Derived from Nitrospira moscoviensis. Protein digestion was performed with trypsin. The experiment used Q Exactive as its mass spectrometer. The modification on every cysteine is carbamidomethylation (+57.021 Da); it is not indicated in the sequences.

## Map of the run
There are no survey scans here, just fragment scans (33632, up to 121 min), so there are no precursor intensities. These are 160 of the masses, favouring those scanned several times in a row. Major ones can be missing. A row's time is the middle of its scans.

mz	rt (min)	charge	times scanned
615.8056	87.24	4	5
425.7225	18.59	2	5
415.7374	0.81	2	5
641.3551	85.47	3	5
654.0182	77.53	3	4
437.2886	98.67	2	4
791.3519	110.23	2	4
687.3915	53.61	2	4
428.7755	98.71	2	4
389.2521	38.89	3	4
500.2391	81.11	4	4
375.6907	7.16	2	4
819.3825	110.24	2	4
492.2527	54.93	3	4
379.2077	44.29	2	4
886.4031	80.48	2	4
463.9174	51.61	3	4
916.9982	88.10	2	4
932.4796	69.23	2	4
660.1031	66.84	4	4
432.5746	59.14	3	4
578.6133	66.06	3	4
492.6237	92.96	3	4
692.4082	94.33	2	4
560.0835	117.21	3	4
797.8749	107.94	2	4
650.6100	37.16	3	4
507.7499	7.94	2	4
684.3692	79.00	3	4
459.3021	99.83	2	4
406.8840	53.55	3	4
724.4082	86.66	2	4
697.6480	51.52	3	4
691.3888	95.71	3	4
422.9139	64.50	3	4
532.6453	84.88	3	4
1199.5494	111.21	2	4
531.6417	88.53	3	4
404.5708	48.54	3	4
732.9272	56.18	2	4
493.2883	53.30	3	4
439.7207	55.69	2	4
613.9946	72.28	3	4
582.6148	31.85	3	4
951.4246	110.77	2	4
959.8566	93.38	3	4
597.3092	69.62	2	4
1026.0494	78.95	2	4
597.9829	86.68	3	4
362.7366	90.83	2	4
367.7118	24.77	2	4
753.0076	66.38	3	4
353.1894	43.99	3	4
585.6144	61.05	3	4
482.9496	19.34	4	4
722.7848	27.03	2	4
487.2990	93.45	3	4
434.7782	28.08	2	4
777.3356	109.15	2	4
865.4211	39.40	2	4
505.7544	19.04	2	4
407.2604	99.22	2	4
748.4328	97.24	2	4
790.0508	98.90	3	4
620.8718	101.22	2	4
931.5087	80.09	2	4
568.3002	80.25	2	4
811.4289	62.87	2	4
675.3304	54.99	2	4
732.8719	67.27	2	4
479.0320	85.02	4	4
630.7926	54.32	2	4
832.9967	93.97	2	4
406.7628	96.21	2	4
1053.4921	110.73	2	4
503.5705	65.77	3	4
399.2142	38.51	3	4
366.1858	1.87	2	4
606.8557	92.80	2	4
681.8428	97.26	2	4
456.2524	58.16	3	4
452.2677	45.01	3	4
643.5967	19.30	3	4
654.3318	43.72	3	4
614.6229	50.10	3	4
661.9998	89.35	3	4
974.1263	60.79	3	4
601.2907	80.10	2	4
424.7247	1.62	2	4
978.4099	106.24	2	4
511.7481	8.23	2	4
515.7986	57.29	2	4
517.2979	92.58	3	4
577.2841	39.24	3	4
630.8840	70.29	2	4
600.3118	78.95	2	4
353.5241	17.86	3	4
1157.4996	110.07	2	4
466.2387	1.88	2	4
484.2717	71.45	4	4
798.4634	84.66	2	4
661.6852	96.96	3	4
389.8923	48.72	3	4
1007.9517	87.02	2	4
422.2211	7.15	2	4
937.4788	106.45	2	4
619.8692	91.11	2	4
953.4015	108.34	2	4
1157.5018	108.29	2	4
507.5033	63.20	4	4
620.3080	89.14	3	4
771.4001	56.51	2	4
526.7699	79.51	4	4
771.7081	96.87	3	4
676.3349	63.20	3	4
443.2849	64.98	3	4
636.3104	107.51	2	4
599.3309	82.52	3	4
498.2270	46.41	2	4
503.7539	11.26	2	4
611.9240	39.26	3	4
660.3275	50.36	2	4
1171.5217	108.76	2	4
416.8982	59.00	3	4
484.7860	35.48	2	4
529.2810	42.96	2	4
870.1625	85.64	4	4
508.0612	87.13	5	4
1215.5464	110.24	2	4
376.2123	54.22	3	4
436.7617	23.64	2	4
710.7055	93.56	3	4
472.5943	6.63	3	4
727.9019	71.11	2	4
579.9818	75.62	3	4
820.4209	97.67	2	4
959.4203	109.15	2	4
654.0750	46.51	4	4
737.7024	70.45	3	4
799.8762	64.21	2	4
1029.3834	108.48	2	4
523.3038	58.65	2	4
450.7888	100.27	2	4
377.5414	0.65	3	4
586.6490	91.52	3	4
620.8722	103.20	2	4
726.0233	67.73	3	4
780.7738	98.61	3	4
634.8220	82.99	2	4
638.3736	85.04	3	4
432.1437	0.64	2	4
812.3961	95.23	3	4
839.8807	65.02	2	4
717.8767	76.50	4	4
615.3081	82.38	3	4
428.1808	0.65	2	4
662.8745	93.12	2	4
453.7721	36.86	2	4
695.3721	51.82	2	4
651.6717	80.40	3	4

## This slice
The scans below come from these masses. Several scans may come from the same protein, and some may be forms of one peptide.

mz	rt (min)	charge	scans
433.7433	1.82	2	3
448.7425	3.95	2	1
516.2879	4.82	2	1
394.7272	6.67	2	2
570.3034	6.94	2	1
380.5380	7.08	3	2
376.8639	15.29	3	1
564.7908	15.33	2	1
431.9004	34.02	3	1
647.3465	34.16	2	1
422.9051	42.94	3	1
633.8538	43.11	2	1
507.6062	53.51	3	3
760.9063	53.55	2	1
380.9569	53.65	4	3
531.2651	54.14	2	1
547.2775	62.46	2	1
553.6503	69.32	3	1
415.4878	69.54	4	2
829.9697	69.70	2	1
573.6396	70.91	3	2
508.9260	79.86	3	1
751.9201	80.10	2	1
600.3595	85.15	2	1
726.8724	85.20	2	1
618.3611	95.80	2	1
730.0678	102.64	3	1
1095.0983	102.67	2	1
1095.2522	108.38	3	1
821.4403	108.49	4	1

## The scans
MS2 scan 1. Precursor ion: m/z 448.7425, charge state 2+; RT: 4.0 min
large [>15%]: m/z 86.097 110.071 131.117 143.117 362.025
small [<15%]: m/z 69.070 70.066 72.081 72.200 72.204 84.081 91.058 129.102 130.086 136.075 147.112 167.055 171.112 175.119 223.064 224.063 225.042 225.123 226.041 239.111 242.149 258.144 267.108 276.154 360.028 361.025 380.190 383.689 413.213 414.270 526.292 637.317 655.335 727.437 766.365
Peak assignments: y1 +K (147.112), y2 +E (276.154), y3 +H (413.213), y4 +I (526.292), y5 +E (655.335), b2 +IQ (242.149), y1-H2O (129.102), y1-NH3 (130.086), y2-H2O (258.144), y6-NH3 (766.365), y6-NH3 2+ (383.689), b2-NH3 (225.123), HE-CO internal (239.111), HE internal (267.108), EIH internal (380.190), Imm-K-NH3 (84.081), Imm-L/I (86.097), Imm-H (110.071)
Peptide: IQEIHEK, 99%
From: Cation efflux system protein CzcA (czcA, A0A0K2GDU9)

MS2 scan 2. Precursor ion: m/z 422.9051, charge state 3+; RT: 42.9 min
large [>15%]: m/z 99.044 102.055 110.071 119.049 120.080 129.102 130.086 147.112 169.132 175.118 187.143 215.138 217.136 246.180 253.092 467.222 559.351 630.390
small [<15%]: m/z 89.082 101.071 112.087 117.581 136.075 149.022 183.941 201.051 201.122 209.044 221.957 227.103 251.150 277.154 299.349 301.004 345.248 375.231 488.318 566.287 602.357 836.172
Peak assignments: y1 +K (147.112), y2 +V (246.180), y3 +V (345.248), b2 +TL (215.138), b4 +HD (467.222), b5 +V (566.287), y1-H2O (129.102), y1-NH3 (130.086), a2 (187.143), Imm-E (102.055), Imm-H (110.071)
Peptide: TLHDVENIVVK, 99%
From: Cation efflux system protein CzcA (czcA, A0A0K2GDU9)

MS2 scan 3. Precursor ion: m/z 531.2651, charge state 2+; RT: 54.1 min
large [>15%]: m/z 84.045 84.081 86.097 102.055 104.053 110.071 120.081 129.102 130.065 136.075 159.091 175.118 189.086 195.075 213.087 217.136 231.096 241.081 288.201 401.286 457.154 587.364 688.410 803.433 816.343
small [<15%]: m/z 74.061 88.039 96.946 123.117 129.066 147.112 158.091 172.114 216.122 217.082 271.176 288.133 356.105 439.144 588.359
Peak assignments: y1 +R (175.118), y2 +L (288.201), y3 +I (401.286), y4 +W (587.364), y5 +T (688.410), y6 +D (803.433), y1-NH3 (158.091), y2-NH3 (271.176), b2-H2O (241.081), b3-H2O (356.105), b4-H2O (457.154), a1 (102.055), a2 (231.096), DT-CO internal (189.086), DT internal (217.082), TW internal (288.133), Imm-T (74.061), Imm-E-H2O (84.045), Imm-L/I (86.097), Imm-D (88.039), Imm-W (159.091)
Peptide: EEDTWILR, 99%
From: Cation efflux system protein CzcA (czcA, A0A0K2GDU9)

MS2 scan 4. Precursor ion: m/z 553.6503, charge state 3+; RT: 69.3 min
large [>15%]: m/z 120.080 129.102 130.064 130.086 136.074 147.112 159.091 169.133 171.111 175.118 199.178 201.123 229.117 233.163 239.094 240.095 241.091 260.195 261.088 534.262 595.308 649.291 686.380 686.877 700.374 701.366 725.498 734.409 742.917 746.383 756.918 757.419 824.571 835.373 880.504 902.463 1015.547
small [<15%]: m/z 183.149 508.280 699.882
Peak assignments: y1 +K (147.112), y2 +L (260.195), y6 (725.498), y7 +V (824.571), b4 (534.262), b5 +D (649.291), b6 +W (835.373), b9 2+ +VVR (595.308), b11 2+ +PL (700.374), b12 2+ +L (756.918), y1-H2O (129.102), y1-NH3 (130.086), y12-H2O 2+ (742.917), Imm-F (120.080), Imm-W (159.091), b12 2+ isotope (757.419)
Peptide: RTFEDWVVRPLLK, 99%
From: Cation efflux system protein CzcA (czcA, A0A0K2GDU9)

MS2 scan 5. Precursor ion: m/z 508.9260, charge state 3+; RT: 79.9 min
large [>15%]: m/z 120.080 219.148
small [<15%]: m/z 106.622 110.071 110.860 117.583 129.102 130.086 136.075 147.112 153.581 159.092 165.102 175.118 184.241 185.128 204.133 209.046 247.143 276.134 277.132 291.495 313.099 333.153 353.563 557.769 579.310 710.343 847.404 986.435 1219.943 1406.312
Peak assignments: y1 +K (147.112), y2 +G (204.133), y5 +LFD (579.310), y6 +M (710.343), y7 +H (847.404), b2 +FV (247.143), y1-H2O (129.102), y1-NH3 (130.086), y10-NH3 2+ (557.769), a2 (219.148), FQ internal (276.134), FQG internal (333.153), Imm-H (110.071), Imm-F (120.080)
Peptide: FVFQGVHMLFDGK, 99%
From: Cobalamin synthesis protein P47K (NITMOv2_3459, A0A0K2GFX8)

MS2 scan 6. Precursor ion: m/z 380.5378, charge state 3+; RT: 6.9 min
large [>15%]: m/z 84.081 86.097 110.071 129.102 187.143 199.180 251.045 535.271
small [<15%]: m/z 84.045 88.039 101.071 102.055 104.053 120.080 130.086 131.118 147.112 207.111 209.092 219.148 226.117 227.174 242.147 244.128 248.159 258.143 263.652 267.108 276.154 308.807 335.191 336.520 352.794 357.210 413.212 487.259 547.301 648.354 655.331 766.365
Compared with scan 1, this peptide measures about 243.12 Da heavier. Shared peaks include that scan's y1, y2, y3 and y5.
Peak assignments: y1 +K (147.112), y2 +E (276.154), y3 +H (413.212), y3 2+ (207.111), y4 2+ +I (263.652), y5 +E (655.331), b2 +DK (244.128), b3 +I (357.210), y1-H2O (129.102), y1-NH3 (130.086), y2-H2O (258.143), y6-NH3 (766.365), b2-H2O (226.117), a1 (88.039), Imm-E-H2O (84.045), Imm-K-NH3 (84.081), Imm-L/I (86.097), Imm-Q (101.071), Imm-E (102.055), Imm-H (110.071)
Peptide: DKIQEIHEK, 99%
From: Cation efflux system protein CzcA (czcA, A0A0K2GDU9)

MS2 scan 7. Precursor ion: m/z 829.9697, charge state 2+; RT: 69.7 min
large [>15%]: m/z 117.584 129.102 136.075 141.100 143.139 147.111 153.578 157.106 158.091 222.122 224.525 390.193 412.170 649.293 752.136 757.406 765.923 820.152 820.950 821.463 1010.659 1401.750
Peak assignments: y1 +K (147.111), y8 (1010.659), b5 (649.293), y1-H2O (129.102), precursor-NH3 2+ (821.463)
Peptide: RTFEDWVVRPLLK, 60%
From: Cation efflux system protein CzcA (czcA, A0A0K2GDU9), if the peptide is right

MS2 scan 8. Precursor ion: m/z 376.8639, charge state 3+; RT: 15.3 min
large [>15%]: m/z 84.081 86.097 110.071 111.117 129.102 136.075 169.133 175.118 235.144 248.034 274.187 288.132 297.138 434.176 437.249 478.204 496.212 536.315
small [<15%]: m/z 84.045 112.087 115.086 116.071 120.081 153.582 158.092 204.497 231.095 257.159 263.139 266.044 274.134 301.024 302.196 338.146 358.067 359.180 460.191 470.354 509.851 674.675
Peak assignments: y1 +R (175.118), y2 +V (274.187), y3 +Y (437.249), y4 +V (536.315), b3 +EAH (338.146), b5 +GT (496.212), b6 2+ +P (297.138), y1-NH3 (158.092), y2-NH3 (257.159), b5-H2O (478.204), b6-H2O 2+ (288.132), VY-CO internal (235.144), VY internal (263.139), Imm-E-H2O (84.045), Imm-H (110.071), Imm-R-NH3 (112.087), Imm-Y (136.075)
Peptide: EAHGTPVYVR, 99%
From: Cation efflux system protein CzcA (czcA, A0A0K2GDU9)

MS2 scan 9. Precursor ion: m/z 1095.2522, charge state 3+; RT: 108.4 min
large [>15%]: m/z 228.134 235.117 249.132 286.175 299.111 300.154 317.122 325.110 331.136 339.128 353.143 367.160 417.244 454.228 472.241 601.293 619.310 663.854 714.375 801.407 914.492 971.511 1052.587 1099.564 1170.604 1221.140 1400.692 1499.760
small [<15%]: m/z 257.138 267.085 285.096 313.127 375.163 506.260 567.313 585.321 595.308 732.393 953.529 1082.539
Peak assignments: y3 +IER (417.244), y6 +PAE (714.375), y7 +S (801.407), y8 +L (914.492), y9 +G (971.511), y10 +Q (1099.564), y11 +A (1170.604), y13 +TE (1400.692), y14 +V (1499.760), b3 +TIA (286.175), b6 +IDA (585.321), b7 +F (732.393), y10-NH3 (1082.539), b6-H2O (567.313), VQ internal (228.134), AID internal (300.154)
Peptide: TIAIDAFPDVTTVLVQVVTEAQGLSPAEIER picked at isotope +1, 90%
From: Cation efflux system protein CzcA (czcA, A0A0K2GDU9)

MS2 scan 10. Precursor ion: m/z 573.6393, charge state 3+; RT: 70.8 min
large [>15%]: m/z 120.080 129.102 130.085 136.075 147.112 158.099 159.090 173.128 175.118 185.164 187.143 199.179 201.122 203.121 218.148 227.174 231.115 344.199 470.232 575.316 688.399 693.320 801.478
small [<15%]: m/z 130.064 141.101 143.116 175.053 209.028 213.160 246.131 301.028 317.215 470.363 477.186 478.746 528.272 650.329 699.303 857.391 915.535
Peak assignments: y1 +K (147.112), y2 +A (218.148), y3 +V (317.215), b8 2+ (478.746), b9 2+ +V (528.272), y1-H2O (129.102), y1-NH3 (130.085), y2-NH3 (201.122), b8-NH3 2+ (470.232), Imm-F (120.080), Imm-Y (136.075)
Peptide: KYDLALHDVFEAVAK, 90%
From: Cation efflux system protein CzcA (czcA, A0A0K2GDU9)

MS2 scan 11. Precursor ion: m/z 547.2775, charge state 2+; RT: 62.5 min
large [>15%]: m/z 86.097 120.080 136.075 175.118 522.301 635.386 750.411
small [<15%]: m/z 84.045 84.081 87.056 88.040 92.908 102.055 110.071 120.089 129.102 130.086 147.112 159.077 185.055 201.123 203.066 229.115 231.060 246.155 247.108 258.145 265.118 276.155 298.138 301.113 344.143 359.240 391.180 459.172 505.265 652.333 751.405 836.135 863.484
Peak assignments: y1 +R (175.118), y2 +A (246.155), y3 +L (359.240), y4 +Y (522.301), y5 +I (635.386), y6 +D (750.411), b2 +DD (231.060), b3 +I (344.143), b4 +D (459.172), a1 (88.040), a2 (203.066), DI-CO internal (201.123), DI internal (229.115), IDIY internal (505.265), Imm-L/I (86.097), Imm-Y (136.075)
Peptide: DDIDIYLAR, 99%
From: Cation efflux system protein CzcA (czcA, A0A0K2GDU9)

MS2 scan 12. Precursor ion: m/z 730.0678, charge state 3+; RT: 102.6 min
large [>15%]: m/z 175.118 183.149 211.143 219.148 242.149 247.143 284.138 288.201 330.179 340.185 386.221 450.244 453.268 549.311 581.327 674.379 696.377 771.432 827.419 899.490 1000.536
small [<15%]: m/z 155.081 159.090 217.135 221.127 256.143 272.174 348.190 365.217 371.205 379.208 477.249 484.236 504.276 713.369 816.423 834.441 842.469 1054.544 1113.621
Peak assignments: y1 +R (175.118), y2 +I (288.201), y4 +TD (504.276), y6 +GL (674.379), y7 +P (771.432), y7 2+ (386.221), y8 +A (842.469), y9 +G (899.490), y9 2+ (450.244), y10 +T (1000.536), y11 +L (1113.621), b2 +FV (247.143), b3 +T (348.190), b7 (834.441), b3-H2O (330.179), b4-H2O (477.249), b7-H2O (816.423), a2 (219.148), PG internal (155.081), PL-CO internal (183.149), PL internal (211.143), LQ internal (242.149), PLE internal (340.185), PLEL internal (453.268), PGLTD internal (484.236), PLELQ internal (581.327)
Peptide: FVTFPLELQLTGAPGLTDIR, 99%
From: Cation efflux system protein CzcA (czcA, A0A0K2GDU9)

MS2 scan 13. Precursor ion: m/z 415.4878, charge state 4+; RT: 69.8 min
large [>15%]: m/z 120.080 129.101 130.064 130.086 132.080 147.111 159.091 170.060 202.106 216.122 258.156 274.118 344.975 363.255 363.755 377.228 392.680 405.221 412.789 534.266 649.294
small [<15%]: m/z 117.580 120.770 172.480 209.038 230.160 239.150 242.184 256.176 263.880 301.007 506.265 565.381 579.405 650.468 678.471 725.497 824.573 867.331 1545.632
The same neutral mass as scan 4, at another charge and at about the same time. Recurring here: scan 4's b4, b5, y1, y6 and y7.
Peak assignments: y1 +K (147.111), y6 (725.497), y6 2+ (363.255), y7 +V (824.573), y7 2+ (412.789), b2 +RT (258.156), b3 +F (405.221), b4 +E (534.266), b5 +D (649.294), y1-H2O (129.101), y1-NH3 (130.086), y2-H2O (242.184), a2 (230.160), a3 (377.228), VR internal (256.176), Imm-F (120.080), Imm-W (159.091)
Peptide: RTFEDWVVRPLLK, 99%
From: Cation efflux system protein CzcA (czcA, A0A0K2GDU9)

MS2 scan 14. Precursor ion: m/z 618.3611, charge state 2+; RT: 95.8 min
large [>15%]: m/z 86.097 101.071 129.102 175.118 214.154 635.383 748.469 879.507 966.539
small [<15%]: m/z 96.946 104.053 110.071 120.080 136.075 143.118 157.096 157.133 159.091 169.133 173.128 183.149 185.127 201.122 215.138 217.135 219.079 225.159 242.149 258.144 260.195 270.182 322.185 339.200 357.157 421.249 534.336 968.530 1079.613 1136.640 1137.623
Peak assignments: y1 +R (175.118), y2 +F (322.185), y3 +V (421.249), y4 +L (534.336), y5 +T (635.383), y6 +I (748.469), y7 +M (879.507), y8 +S (966.539), y9 +L (1079.613), y10 +G (1136.640), b2 +VG (157.096), b3 +L (270.182), b4-H2O (339.200), a2 (129.102), LS-CO internal (173.128), LS internal (201.122), IT internal (215.138), SM internal (219.079), GLS internal (258.144), Imm-L/I (86.097), Imm-M (104.053), Imm-F (120.080)
Peptide: VGLSMITLVFR, 99%
From: Cation efflux system protein CzcA (czcA, A0A0K2GDU9)

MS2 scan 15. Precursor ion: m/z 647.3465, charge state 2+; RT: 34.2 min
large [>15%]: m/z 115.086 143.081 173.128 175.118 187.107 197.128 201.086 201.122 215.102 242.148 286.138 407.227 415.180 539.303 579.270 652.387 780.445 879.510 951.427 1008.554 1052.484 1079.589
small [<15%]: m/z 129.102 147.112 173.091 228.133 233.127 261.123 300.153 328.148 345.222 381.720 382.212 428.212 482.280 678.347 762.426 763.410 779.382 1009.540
Peak assignments: y1 +R (175.118), y3 +AV (345.222), y4 +H (482.280), y5 +G (539.303), y6 +I (652.387), y7 +Q (780.445), y8 +V (879.510), y9 +E (1008.554), y10 +A (1079.589), b2 +DV (215.102), b3 +A (286.138), b4 +E (415.180), y7-NH3 (763.410), y7-NH3 2+ (382.212), a2 (187.107), AE-CO internal (173.091), AE internal (201.086), VQ internal (228.133), QI internal (242.148), VAE internal (300.153), AEVQ internal (428.212)
Peptide: DVAEVQIGHAVR, 99%
From: Cation efflux system protein CzcA (czcA, A0A0K2GDU9)

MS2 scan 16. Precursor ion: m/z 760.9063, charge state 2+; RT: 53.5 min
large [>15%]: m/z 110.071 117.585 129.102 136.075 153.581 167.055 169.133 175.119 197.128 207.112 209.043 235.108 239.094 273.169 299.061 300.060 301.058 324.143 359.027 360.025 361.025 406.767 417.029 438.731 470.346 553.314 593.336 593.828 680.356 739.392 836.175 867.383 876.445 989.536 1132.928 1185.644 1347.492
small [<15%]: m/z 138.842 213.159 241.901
Peak assignments: y1 +R (175.119), y5 (553.314), y6 +W (739.392), y7 +H (876.445), y7 2+ (438.731), y8 +L (989.536), y10 +PV (1185.644), y10 2+ (593.336), b2 +AY (235.108), a2 (207.112), Imm-H (110.071), Imm-Y (136.075)
Peptide: AYTPVLHWALGHR, 99%
From: Cation efflux system protein CzcA (czcA, A0A0K2GDU9)

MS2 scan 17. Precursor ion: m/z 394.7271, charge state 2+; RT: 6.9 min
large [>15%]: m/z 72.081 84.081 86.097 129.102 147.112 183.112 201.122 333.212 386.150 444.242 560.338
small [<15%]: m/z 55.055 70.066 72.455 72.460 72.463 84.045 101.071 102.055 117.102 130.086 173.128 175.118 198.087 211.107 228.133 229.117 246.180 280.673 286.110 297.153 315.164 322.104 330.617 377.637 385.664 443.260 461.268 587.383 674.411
Peak assignments: y1 +K (147.112), y2 +V (246.180), y3 +S (333.212), y4 +Q (461.268), y5 +V (560.338), y5 2+ (280.673), b2 +EV (229.117), y1-H2O (129.102), y1-NH3 (130.086), y4-H2O (443.260), y4-NH3 (444.242), b2-H2O (211.107), a1 (102.055), a2 (201.122), VQ internal (228.133), VQS-H2O internal (297.153), VQS internal (315.164), Imm-V (72.081), Imm-E-H2O (84.045), Imm-K-NH3 (84.081), Imm-Q (101.071)
Peptide: EVVQSVK, 99%
From: Cation efflux system protein CzcA (czcA, A0A0K2GDU9)

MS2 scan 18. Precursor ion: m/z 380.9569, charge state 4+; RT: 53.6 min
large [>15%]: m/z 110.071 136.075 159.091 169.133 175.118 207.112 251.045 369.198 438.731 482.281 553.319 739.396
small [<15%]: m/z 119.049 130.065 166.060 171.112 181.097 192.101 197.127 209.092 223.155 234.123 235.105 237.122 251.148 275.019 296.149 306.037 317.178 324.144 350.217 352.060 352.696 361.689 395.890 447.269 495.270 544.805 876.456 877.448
Same neutral mass as scan 16, in a different charge state and at about the same time. The peaks in common include that scan's b2, y1, y5, y6, y7 and y7 2+.
Peak assignments: y1 +R (175.118), y3 +GH (369.198), y4 +L (482.281), y5 +A (553.319), y6 +W (739.396), y7 +H (876.456), y7 2+ (438.731), y8 2+ +L (495.270), y9 2+ +V (544.805), y10 3+ +P (395.890), b2 +AY (235.105), y6-NH3 2+ (361.689), a2 (207.112), PV-CO internal (169.133), LG internal (171.112), PV internal (197.127), LH-CO internal (223.155), LH internal (251.148), HW-CO internal (296.149), HW internal (324.144), VLH internal (350.217), PVLH internal (447.269), Imm-H (110.071), Imm-Y (136.075), Imm-W (159.091)
Peptide: AYTPVLHWALGHR, 99%
From: Cation efflux system protein CzcA (czcA, A0A0K2GDU9)

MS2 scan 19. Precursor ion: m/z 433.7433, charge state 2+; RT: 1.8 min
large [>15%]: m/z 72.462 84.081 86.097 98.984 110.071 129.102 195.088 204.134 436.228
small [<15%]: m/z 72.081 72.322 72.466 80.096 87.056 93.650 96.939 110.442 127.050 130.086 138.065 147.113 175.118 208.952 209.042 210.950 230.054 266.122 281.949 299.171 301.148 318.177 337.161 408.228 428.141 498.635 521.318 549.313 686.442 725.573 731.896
Peak assignments: y1 +K (147.113), y2 +G (204.134), y3 +N (318.177), b2 +HG (195.088), b3 +A (266.122), b4 +A (337.161), b5 +V (436.228), b6 +L (549.313), y1-H2O (129.102), y1-NH3 (130.086), y3-NH3 (301.148), a6 (521.318), GAAV internal (299.171), Imm-V (72.081), Imm-K-NH3 (84.081), Imm-L/I (86.097), Imm-N (87.056), Imm-H (110.071)
Peptide: HGAAVLNGK, 99%
From: Cation efflux system protein CzcA (czcA, A0A0K2GDU9)

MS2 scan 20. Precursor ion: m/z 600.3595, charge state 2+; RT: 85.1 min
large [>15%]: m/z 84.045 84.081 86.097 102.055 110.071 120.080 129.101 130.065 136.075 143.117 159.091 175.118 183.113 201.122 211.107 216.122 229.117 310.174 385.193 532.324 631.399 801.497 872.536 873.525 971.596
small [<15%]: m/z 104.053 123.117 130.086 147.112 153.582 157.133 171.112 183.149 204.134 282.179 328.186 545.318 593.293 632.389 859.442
Peak assignments: y1 +R (175.118), y4 +LML (532.324), y5 +V (631.399), y7 +GI (801.497), y8 +A (872.536), y9 +V (971.596), b2 +EV (229.117), b3 +V (328.186), b2-H2O (211.107), b3-H2O (310.174), a1 (102.055), a2 (201.122), VA-CO internal (143.117), VA internal (171.112), Imm-E-H2O (84.045), Imm-L/I (86.097), Imm-M (104.053)
Peptide: EVVAGIVLMLR, 99%
From: Cation efflux system protein CzcA (czcA, A0A0K2GDU9)

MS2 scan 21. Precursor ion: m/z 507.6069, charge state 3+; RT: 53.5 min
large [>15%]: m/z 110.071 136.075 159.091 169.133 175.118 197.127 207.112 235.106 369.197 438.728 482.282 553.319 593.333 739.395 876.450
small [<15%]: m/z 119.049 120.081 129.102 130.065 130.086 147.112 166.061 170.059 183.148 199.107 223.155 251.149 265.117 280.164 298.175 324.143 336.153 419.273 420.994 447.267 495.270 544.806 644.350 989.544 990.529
Same neutral mass as scan 18, in a different charge state and at about the same time. The peaks in common include that scan's y3, y4, y5, y6, y7, y7 2+, y8 2+ and y9 2+.
Peak assignments: y1 +R (175.118), y3 +GH (369.197), y4 +L (482.282), y5 +A (553.319), y6 +W (739.395), y7 +H (876.450), y7 2+ (438.728), y8 +L (989.544), y8 2+ (495.270), y9 2+ +V (544.806), y10 2+ +P (593.333), b2 +AY (235.106), b3 +T (336.153), a2 (207.112), PV-CO internal (169.133), PV internal (197.127), TP internal (199.107), LH-CO internal (223.155), LH internal (251.149), YT internal (265.117), TPV-H2O internal (280.164), TPV internal (298.175), HW internal (324.143), PVLH internal (447.267), Imm-H (110.071), Imm-Y (136.075), Imm-W (159.091)
Peptide: AYTPVLHWALGHR, 99%
From: Cation efflux system protein CzcA (czcA, A0A0K2GDU9)

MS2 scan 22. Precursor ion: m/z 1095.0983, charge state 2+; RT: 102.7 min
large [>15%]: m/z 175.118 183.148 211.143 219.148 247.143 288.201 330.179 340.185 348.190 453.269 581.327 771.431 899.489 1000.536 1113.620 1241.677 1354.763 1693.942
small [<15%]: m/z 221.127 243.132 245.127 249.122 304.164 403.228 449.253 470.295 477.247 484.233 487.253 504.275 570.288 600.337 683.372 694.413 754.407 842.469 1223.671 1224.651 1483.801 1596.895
Peak assignments: y1 +R (175.118), y2 +I (288.201), y3 +D (403.228), y4 +T (504.275), y7 +PGL (771.431), y8 +A (842.469), y9 +G (899.489), y10 +T (1000.536), y11 +L (1113.620), y12 +Q (1241.677), y13 +L (1354.763), y14 +E (1483.801), y15 +L (1596.895), y16 +P (1693.942), b2 +FV (247.143), b3 +T (348.190), y4-NH3 (487.253), y5-NH3 (600.337), y7-NH3 (754.407), y12-H2O (1223.671), y12-NH3 (1224.651), b3-H2O (330.179), b4-H2O (477.247), a2 (219.148), PL-CO internal (183.148), PL internal (211.143), TF-CO internal (221.127), LE internal (243.132), FP internal (245.127), TF internal (249.122), PLE internal (340.185), PLEL internal (453.269), PLELQ internal (581.327), PLELQL internal (694.413)
Peptide: FVTFPLELQLTGAPGLTDIR picked at isotope +1, 99%
From: Cation efflux system protein CzcA (czcA, A0A0K2GDU9)

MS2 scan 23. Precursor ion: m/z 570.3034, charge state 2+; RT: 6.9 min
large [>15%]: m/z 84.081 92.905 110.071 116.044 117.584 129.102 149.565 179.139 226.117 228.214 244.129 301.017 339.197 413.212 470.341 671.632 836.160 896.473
Peak assignments: y3 +HEK (413.212), y7 (896.473), b2 +DK (244.129), y1-H2O (129.102), b2-H2O (226.117), b3-H2O (339.197), Imm-K-NH3 (84.081), Imm-H (110.071)
Peptide: DKIQEIHEK, 90%
From: Cation efflux system protein CzcA (czcA, A0A0K2GDU9)

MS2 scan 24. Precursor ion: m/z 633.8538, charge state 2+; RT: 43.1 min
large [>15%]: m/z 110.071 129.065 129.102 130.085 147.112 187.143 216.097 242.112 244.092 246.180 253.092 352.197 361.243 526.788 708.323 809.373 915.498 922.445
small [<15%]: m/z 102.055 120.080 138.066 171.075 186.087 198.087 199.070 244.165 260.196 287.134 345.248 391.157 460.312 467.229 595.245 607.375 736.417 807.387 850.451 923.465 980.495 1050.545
Same neutral mass as scan 2, in a different charge state and at about the same time. Shared peaks include that scan's y1, y2 and y3.
Peak assignments: y1 +K (147.112), y2 +V (246.180), y3 +V (345.248), y9 2+ (526.788), b3 +TLH (352.197), b7 (809.373), y1-H2O (129.102), y1-NH3 (130.085), a2 (187.143), EN-CO internal (216.097), EN internal (244.092), HD internal (253.092), Imm-E (102.055), Imm-H (110.071)
Peptide: TLHDVENIVVK, 99%
From: Cation efflux system protein CzcA (czcA, A0A0K2GDU9)

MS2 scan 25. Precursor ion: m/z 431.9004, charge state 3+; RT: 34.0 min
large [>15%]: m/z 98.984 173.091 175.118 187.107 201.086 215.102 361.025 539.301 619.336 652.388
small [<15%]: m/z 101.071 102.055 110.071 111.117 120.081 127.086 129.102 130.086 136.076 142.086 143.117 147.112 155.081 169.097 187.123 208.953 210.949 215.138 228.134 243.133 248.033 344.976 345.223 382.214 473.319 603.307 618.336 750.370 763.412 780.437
The same neutral mass as scan 15, at another charge and at about the same time. Recurring here: scan 15's b2, y1, y3, y5, y6 and y7.
Peak assignments: y1 +R (175.118), y3 +AV (345.223), y5 +GH (539.301), y6 +I (652.388), y7 +Q (780.437), b2 +DV (215.102), y7-NH3 (763.412), y7-NH3 2+ (382.214), a2 (187.107), Imm-Q (101.071), Imm-E (102.055), Imm-H (110.071)
Peptide: DVAEVQIGHAVR, 99%
From: Cation efflux system protein CzcA (czcA, A0A0K2GDU9)

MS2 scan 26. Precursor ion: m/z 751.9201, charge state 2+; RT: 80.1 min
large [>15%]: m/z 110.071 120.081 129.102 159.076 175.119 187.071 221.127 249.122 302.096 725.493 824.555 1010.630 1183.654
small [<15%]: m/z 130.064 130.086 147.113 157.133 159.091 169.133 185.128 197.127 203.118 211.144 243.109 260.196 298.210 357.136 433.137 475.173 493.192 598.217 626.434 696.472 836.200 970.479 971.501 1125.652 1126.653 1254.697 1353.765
Against scan 13, this peptide measures about 156.10 Da lighter. Shared peaks include that scan's y1, y6 and y7. Moved by the same mass: that scan's b3 to 249.122 (b2 here), b5 to 493.192 (b4 here).
Peak assignments: y1 +K (147.113), y2 +L (260.196), y5 +RPL (626.434), y6 +V (725.493), y7 +V (824.555), y10 +EDW (1254.697), b2 +TF (249.122), b4 +ED (493.192), y1-H2O (129.102), y1-NH3 (130.086), b4-H2O (475.173), a2 (221.127), PL internal (211.144), Imm-F (120.081), Imm-W (159.091)
Peptide: TFEDWVVRPLLK, 99%
From: Cation efflux system protein CzcA (czcA, A0A0K2GDU9)

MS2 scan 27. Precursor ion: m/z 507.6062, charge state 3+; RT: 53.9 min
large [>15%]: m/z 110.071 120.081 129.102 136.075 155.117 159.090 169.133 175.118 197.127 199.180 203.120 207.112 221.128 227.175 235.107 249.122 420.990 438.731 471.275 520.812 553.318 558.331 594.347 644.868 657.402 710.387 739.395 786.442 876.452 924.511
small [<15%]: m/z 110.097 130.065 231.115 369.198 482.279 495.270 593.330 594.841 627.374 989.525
The same neutral mass as scan 16, in a different charge state and at about the same time. Shared peaks include that scan's b2, y1, y5, y6, y7, y7 2+, y8 and y10 2+.
Peak assignments: y1 +R (175.118), y3 +GH (369.198), y4 +L (482.279), y5 +A (553.318), y6 +W (739.395), y7 +H (876.452), y7 2+ (438.731), y8 +L (989.525), y8 2+ (495.270), y10 2+ +PV (593.330), b2 +AY (235.107), a2 (207.112), PV-CO internal (169.133), PV internal (197.127), Imm-H (110.071), Imm-Y (136.075), Imm-W (159.090)
Peptide: AYTPVLHWALGHR, 99%
From: Cation efflux system protein CzcA (czcA, A0A0K2GDU9)

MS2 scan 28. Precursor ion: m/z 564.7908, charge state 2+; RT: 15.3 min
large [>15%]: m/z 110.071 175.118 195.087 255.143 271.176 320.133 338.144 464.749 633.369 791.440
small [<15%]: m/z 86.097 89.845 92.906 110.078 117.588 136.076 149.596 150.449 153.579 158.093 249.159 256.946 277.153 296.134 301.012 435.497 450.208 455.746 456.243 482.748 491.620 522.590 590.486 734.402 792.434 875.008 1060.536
Peak assignments: y1 +R (175.118), y5 (633.369), y7 +GT (791.440), y8 2+ +H (464.749), b3 +EAH (338.144), y1-NH3 (158.093), y8-H2O 2+ (455.746), y8-NH3 2+ (456.243), b3-H2O (320.133), HG internal (195.087), HGT internal (296.134), Imm-H (110.071), Imm-Y (136.076)
Peptide: EAHGTPVYVR, 90%
From: Cation efflux system protein CzcA (czcA, A0A0K2GDU9)

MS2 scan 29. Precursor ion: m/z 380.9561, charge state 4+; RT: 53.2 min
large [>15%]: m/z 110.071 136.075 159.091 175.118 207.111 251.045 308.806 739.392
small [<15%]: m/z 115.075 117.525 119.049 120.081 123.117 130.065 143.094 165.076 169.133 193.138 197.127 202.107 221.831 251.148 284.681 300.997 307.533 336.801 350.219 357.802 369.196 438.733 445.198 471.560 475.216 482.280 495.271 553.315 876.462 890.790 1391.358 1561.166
The same neutral mass as scan 27, in a different charge state. Recurring here: that scan's y1, y3, y4, y5, y6, y7, y7 2+ and y8 2+.
Peak assignments: y1 +R (175.118), y3 +GH (369.196), y4 +L (482.280), y5 +A (553.315), y6 +W (739.392), y7 +H (876.462), y7 2+ (438.733), y8 2+ +L (495.271), a2 (207.111), PV-CO internal (169.133), PV internal (197.127), LH internal (251.148), VLH internal (350.219), Imm-H (110.071), Imm-Y (136.075), Imm-W (159.091)
Peptide: AYTPVLHWALGHR, 99%
From: Cation efflux system protein CzcA (czcA, A0A0K2GDU9)

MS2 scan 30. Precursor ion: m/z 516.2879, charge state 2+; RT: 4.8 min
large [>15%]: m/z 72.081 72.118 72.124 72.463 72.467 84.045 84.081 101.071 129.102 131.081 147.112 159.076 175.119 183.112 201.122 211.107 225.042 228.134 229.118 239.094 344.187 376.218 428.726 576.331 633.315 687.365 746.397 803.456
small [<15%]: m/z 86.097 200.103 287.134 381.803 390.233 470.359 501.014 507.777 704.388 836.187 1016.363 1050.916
Relative to scan 17, this peptide measures about 243.12 Da heavier. Shared peaks include scan 17's b2 and y1. Moved by the same mass: scan 17's y3 to 576.331 (y5 here), y4 to 704.388 (y6 here), y5 to 803.456 (y7 here).
Peak assignments: y1 +K (147.112), y3 +KD (390.233), y5 +SV (576.331), y6 +Q (704.388), y7 +V (803.456), b2 +EV (229.118), y1-H2O (129.102), y6-NH3 (687.365), y6-NH3 2+ (344.187), b2-H2O (211.107), a2 (201.122), precursor-NH3 2+ (507.777), Imm-V (72.081), Imm-E-H2O (84.045), Imm-K-NH3 (84.081), Imm-Q (101.071)
Peptide: EVVQSVKDK, 99%
From: Cation efflux system protein CzcA (czcA, A0A0K2GDU9)

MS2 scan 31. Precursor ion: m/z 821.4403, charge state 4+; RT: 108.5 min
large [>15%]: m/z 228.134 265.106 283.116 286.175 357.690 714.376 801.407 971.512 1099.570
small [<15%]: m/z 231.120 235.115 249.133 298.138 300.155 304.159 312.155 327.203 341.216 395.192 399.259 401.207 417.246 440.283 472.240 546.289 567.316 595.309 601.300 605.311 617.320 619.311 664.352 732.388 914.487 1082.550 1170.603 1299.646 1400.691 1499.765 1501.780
Peak assignments: y2 +ER (304.159), y3 +I (417.246), y4 +E (546.289), y5 +A (617.320), y6 +P (714.376), y6 2+ (357.690), y7 +S (801.407), y7 2+ (401.207), y8 +L (914.487), y9 +G (971.512), y10 +Q (1099.570), y11 +A (1170.603), y12 +E (1299.646), y13 +T (1400.691), y14 +V (1499.765), b3 +TIA (286.175), b4 +I (399.259), b7 +DAF (732.388), y10-NH3 (1082.550), b6-H2O (567.316), VQ internal (228.134), PAE internal (298.138), AID internal (300.155), PDV internal (312.155), VQV internal (327.203), LVQ internal (341.216), VLVQ internal (440.283)
Peptide: TIAIDAFPDVTTVLVQVVTEAQGLSPAEIER, 99%
From: Cation efflux system protein CzcA (czcA, A0A0K2GDU9)

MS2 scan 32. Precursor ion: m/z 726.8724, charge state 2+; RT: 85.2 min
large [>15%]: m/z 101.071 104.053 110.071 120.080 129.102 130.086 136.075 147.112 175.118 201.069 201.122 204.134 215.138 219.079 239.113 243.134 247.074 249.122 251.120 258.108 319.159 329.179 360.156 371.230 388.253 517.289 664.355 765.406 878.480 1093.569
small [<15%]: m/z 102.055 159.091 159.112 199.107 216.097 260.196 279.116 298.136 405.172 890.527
Peak assignments: y1 +K (147.112), y2 +L (260.196), y3 +Q (388.253), y4 +E (517.289), y5 +F (664.355), y6 +T (765.406), y7 +L (878.480), y9 +SQ (1093.569), b2 +MD (247.074), b3 +L (360.156), y1-H2O (129.102), y1-NH3 (130.086), y3-NH3 (371.230), a2 (219.079), LS internal (201.122), LT internal (215.138), SQ internal (216.097), TF internal (249.122), EQ internal (258.108), LSQ internal (329.179), FEQ internal (405.172), Imm-Q (101.071), Imm-E (102.055), Imm-M (104.053), Imm-F (120.080)
Peptide: MDLSQLTFEQLK, 99%
From: Uncharacterized protein (NITMOv2_2317, A0A0K2GDP4)

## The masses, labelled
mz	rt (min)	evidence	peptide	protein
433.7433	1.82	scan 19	HGAAVLNGK	czcA
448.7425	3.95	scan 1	IQEIHEK	czcA
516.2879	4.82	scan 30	EVVQSVKDK	czcA
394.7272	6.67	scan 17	EVVQSVK	czcA
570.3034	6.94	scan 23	DKIQEIHEK	czcA
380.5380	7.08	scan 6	DKIQEIHEK	czcA
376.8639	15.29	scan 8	EAHGTPVYVR	czcA
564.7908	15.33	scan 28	EAHGTPVYVR	czcA
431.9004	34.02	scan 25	DVAEVQIGHAVR	czcA
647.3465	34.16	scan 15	DVAEVQIGHAVR	czcA
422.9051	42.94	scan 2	TLHDVENIVVK	czcA
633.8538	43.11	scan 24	TLHDVENIVVK	czcA
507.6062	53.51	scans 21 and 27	AYTPVLHWALGHR	czcA
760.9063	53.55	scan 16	AYTPVLHWALGHR	czcA
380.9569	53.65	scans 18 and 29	AYTPVLHWALGHR	czcA
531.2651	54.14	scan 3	EEDTWILR	czcA
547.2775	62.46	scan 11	DDIDIYLAR	czcA
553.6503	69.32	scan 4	RTFEDWVVRPLLK	czcA
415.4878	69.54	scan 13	RTFEDWVVRPLLK	czcA
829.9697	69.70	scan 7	RTFEDWVVRPLLK (uncertain)	czcA, if the peptide is right
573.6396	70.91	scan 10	KYDLALHDVFEAVAK	czcA
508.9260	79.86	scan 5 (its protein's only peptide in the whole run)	FVFQGVHMLFDGK	Cobalamin synthesis protein P47K (A0A0K2GFX8) (rests on one peptide)
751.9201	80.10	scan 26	TFEDWVVRPLLK	czcA
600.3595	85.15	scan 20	EVVAGIVLMLR	czcA
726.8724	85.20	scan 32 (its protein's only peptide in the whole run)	MDLSQLTFEQLK	Uncharacterized protein (A0A0K2GDP4) (rests on one peptide)
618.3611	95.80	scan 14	VGLSMITLVFR	czcA
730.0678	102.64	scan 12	FVTFPLELQLTGAPGLTDIR	czcA
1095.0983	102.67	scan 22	FVTFPLELQLTGAPGLTDIR picked at isotope +1	czcA
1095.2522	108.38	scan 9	TIAIDAFPDVTTVLVQVVTEAQGLSPAEIER picked at isotope +1	czcA
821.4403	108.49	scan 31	TIAIDAFPDVTTVLVQVVTEAQGLSPAEIER	czcA

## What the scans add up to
- Scans 1, 2, 3, 4, 6, 8, 9, 10, 11, 12, 13, 14, 15, 16, 17, 18, 19, 20, 21, 22, 23, 24, 25, 26, 27, 28, 29, 30 and 31: 18 peptides of Cation efflux system protein CzcA (czcA, A0A0K2GDU9). These scans cover residues 32-82, 87-106, 164-176, 205-219, 246-287, 289-299, 305-320, 511-518 and 523-535 of its 1055 residues. Scan 7 may belong here too.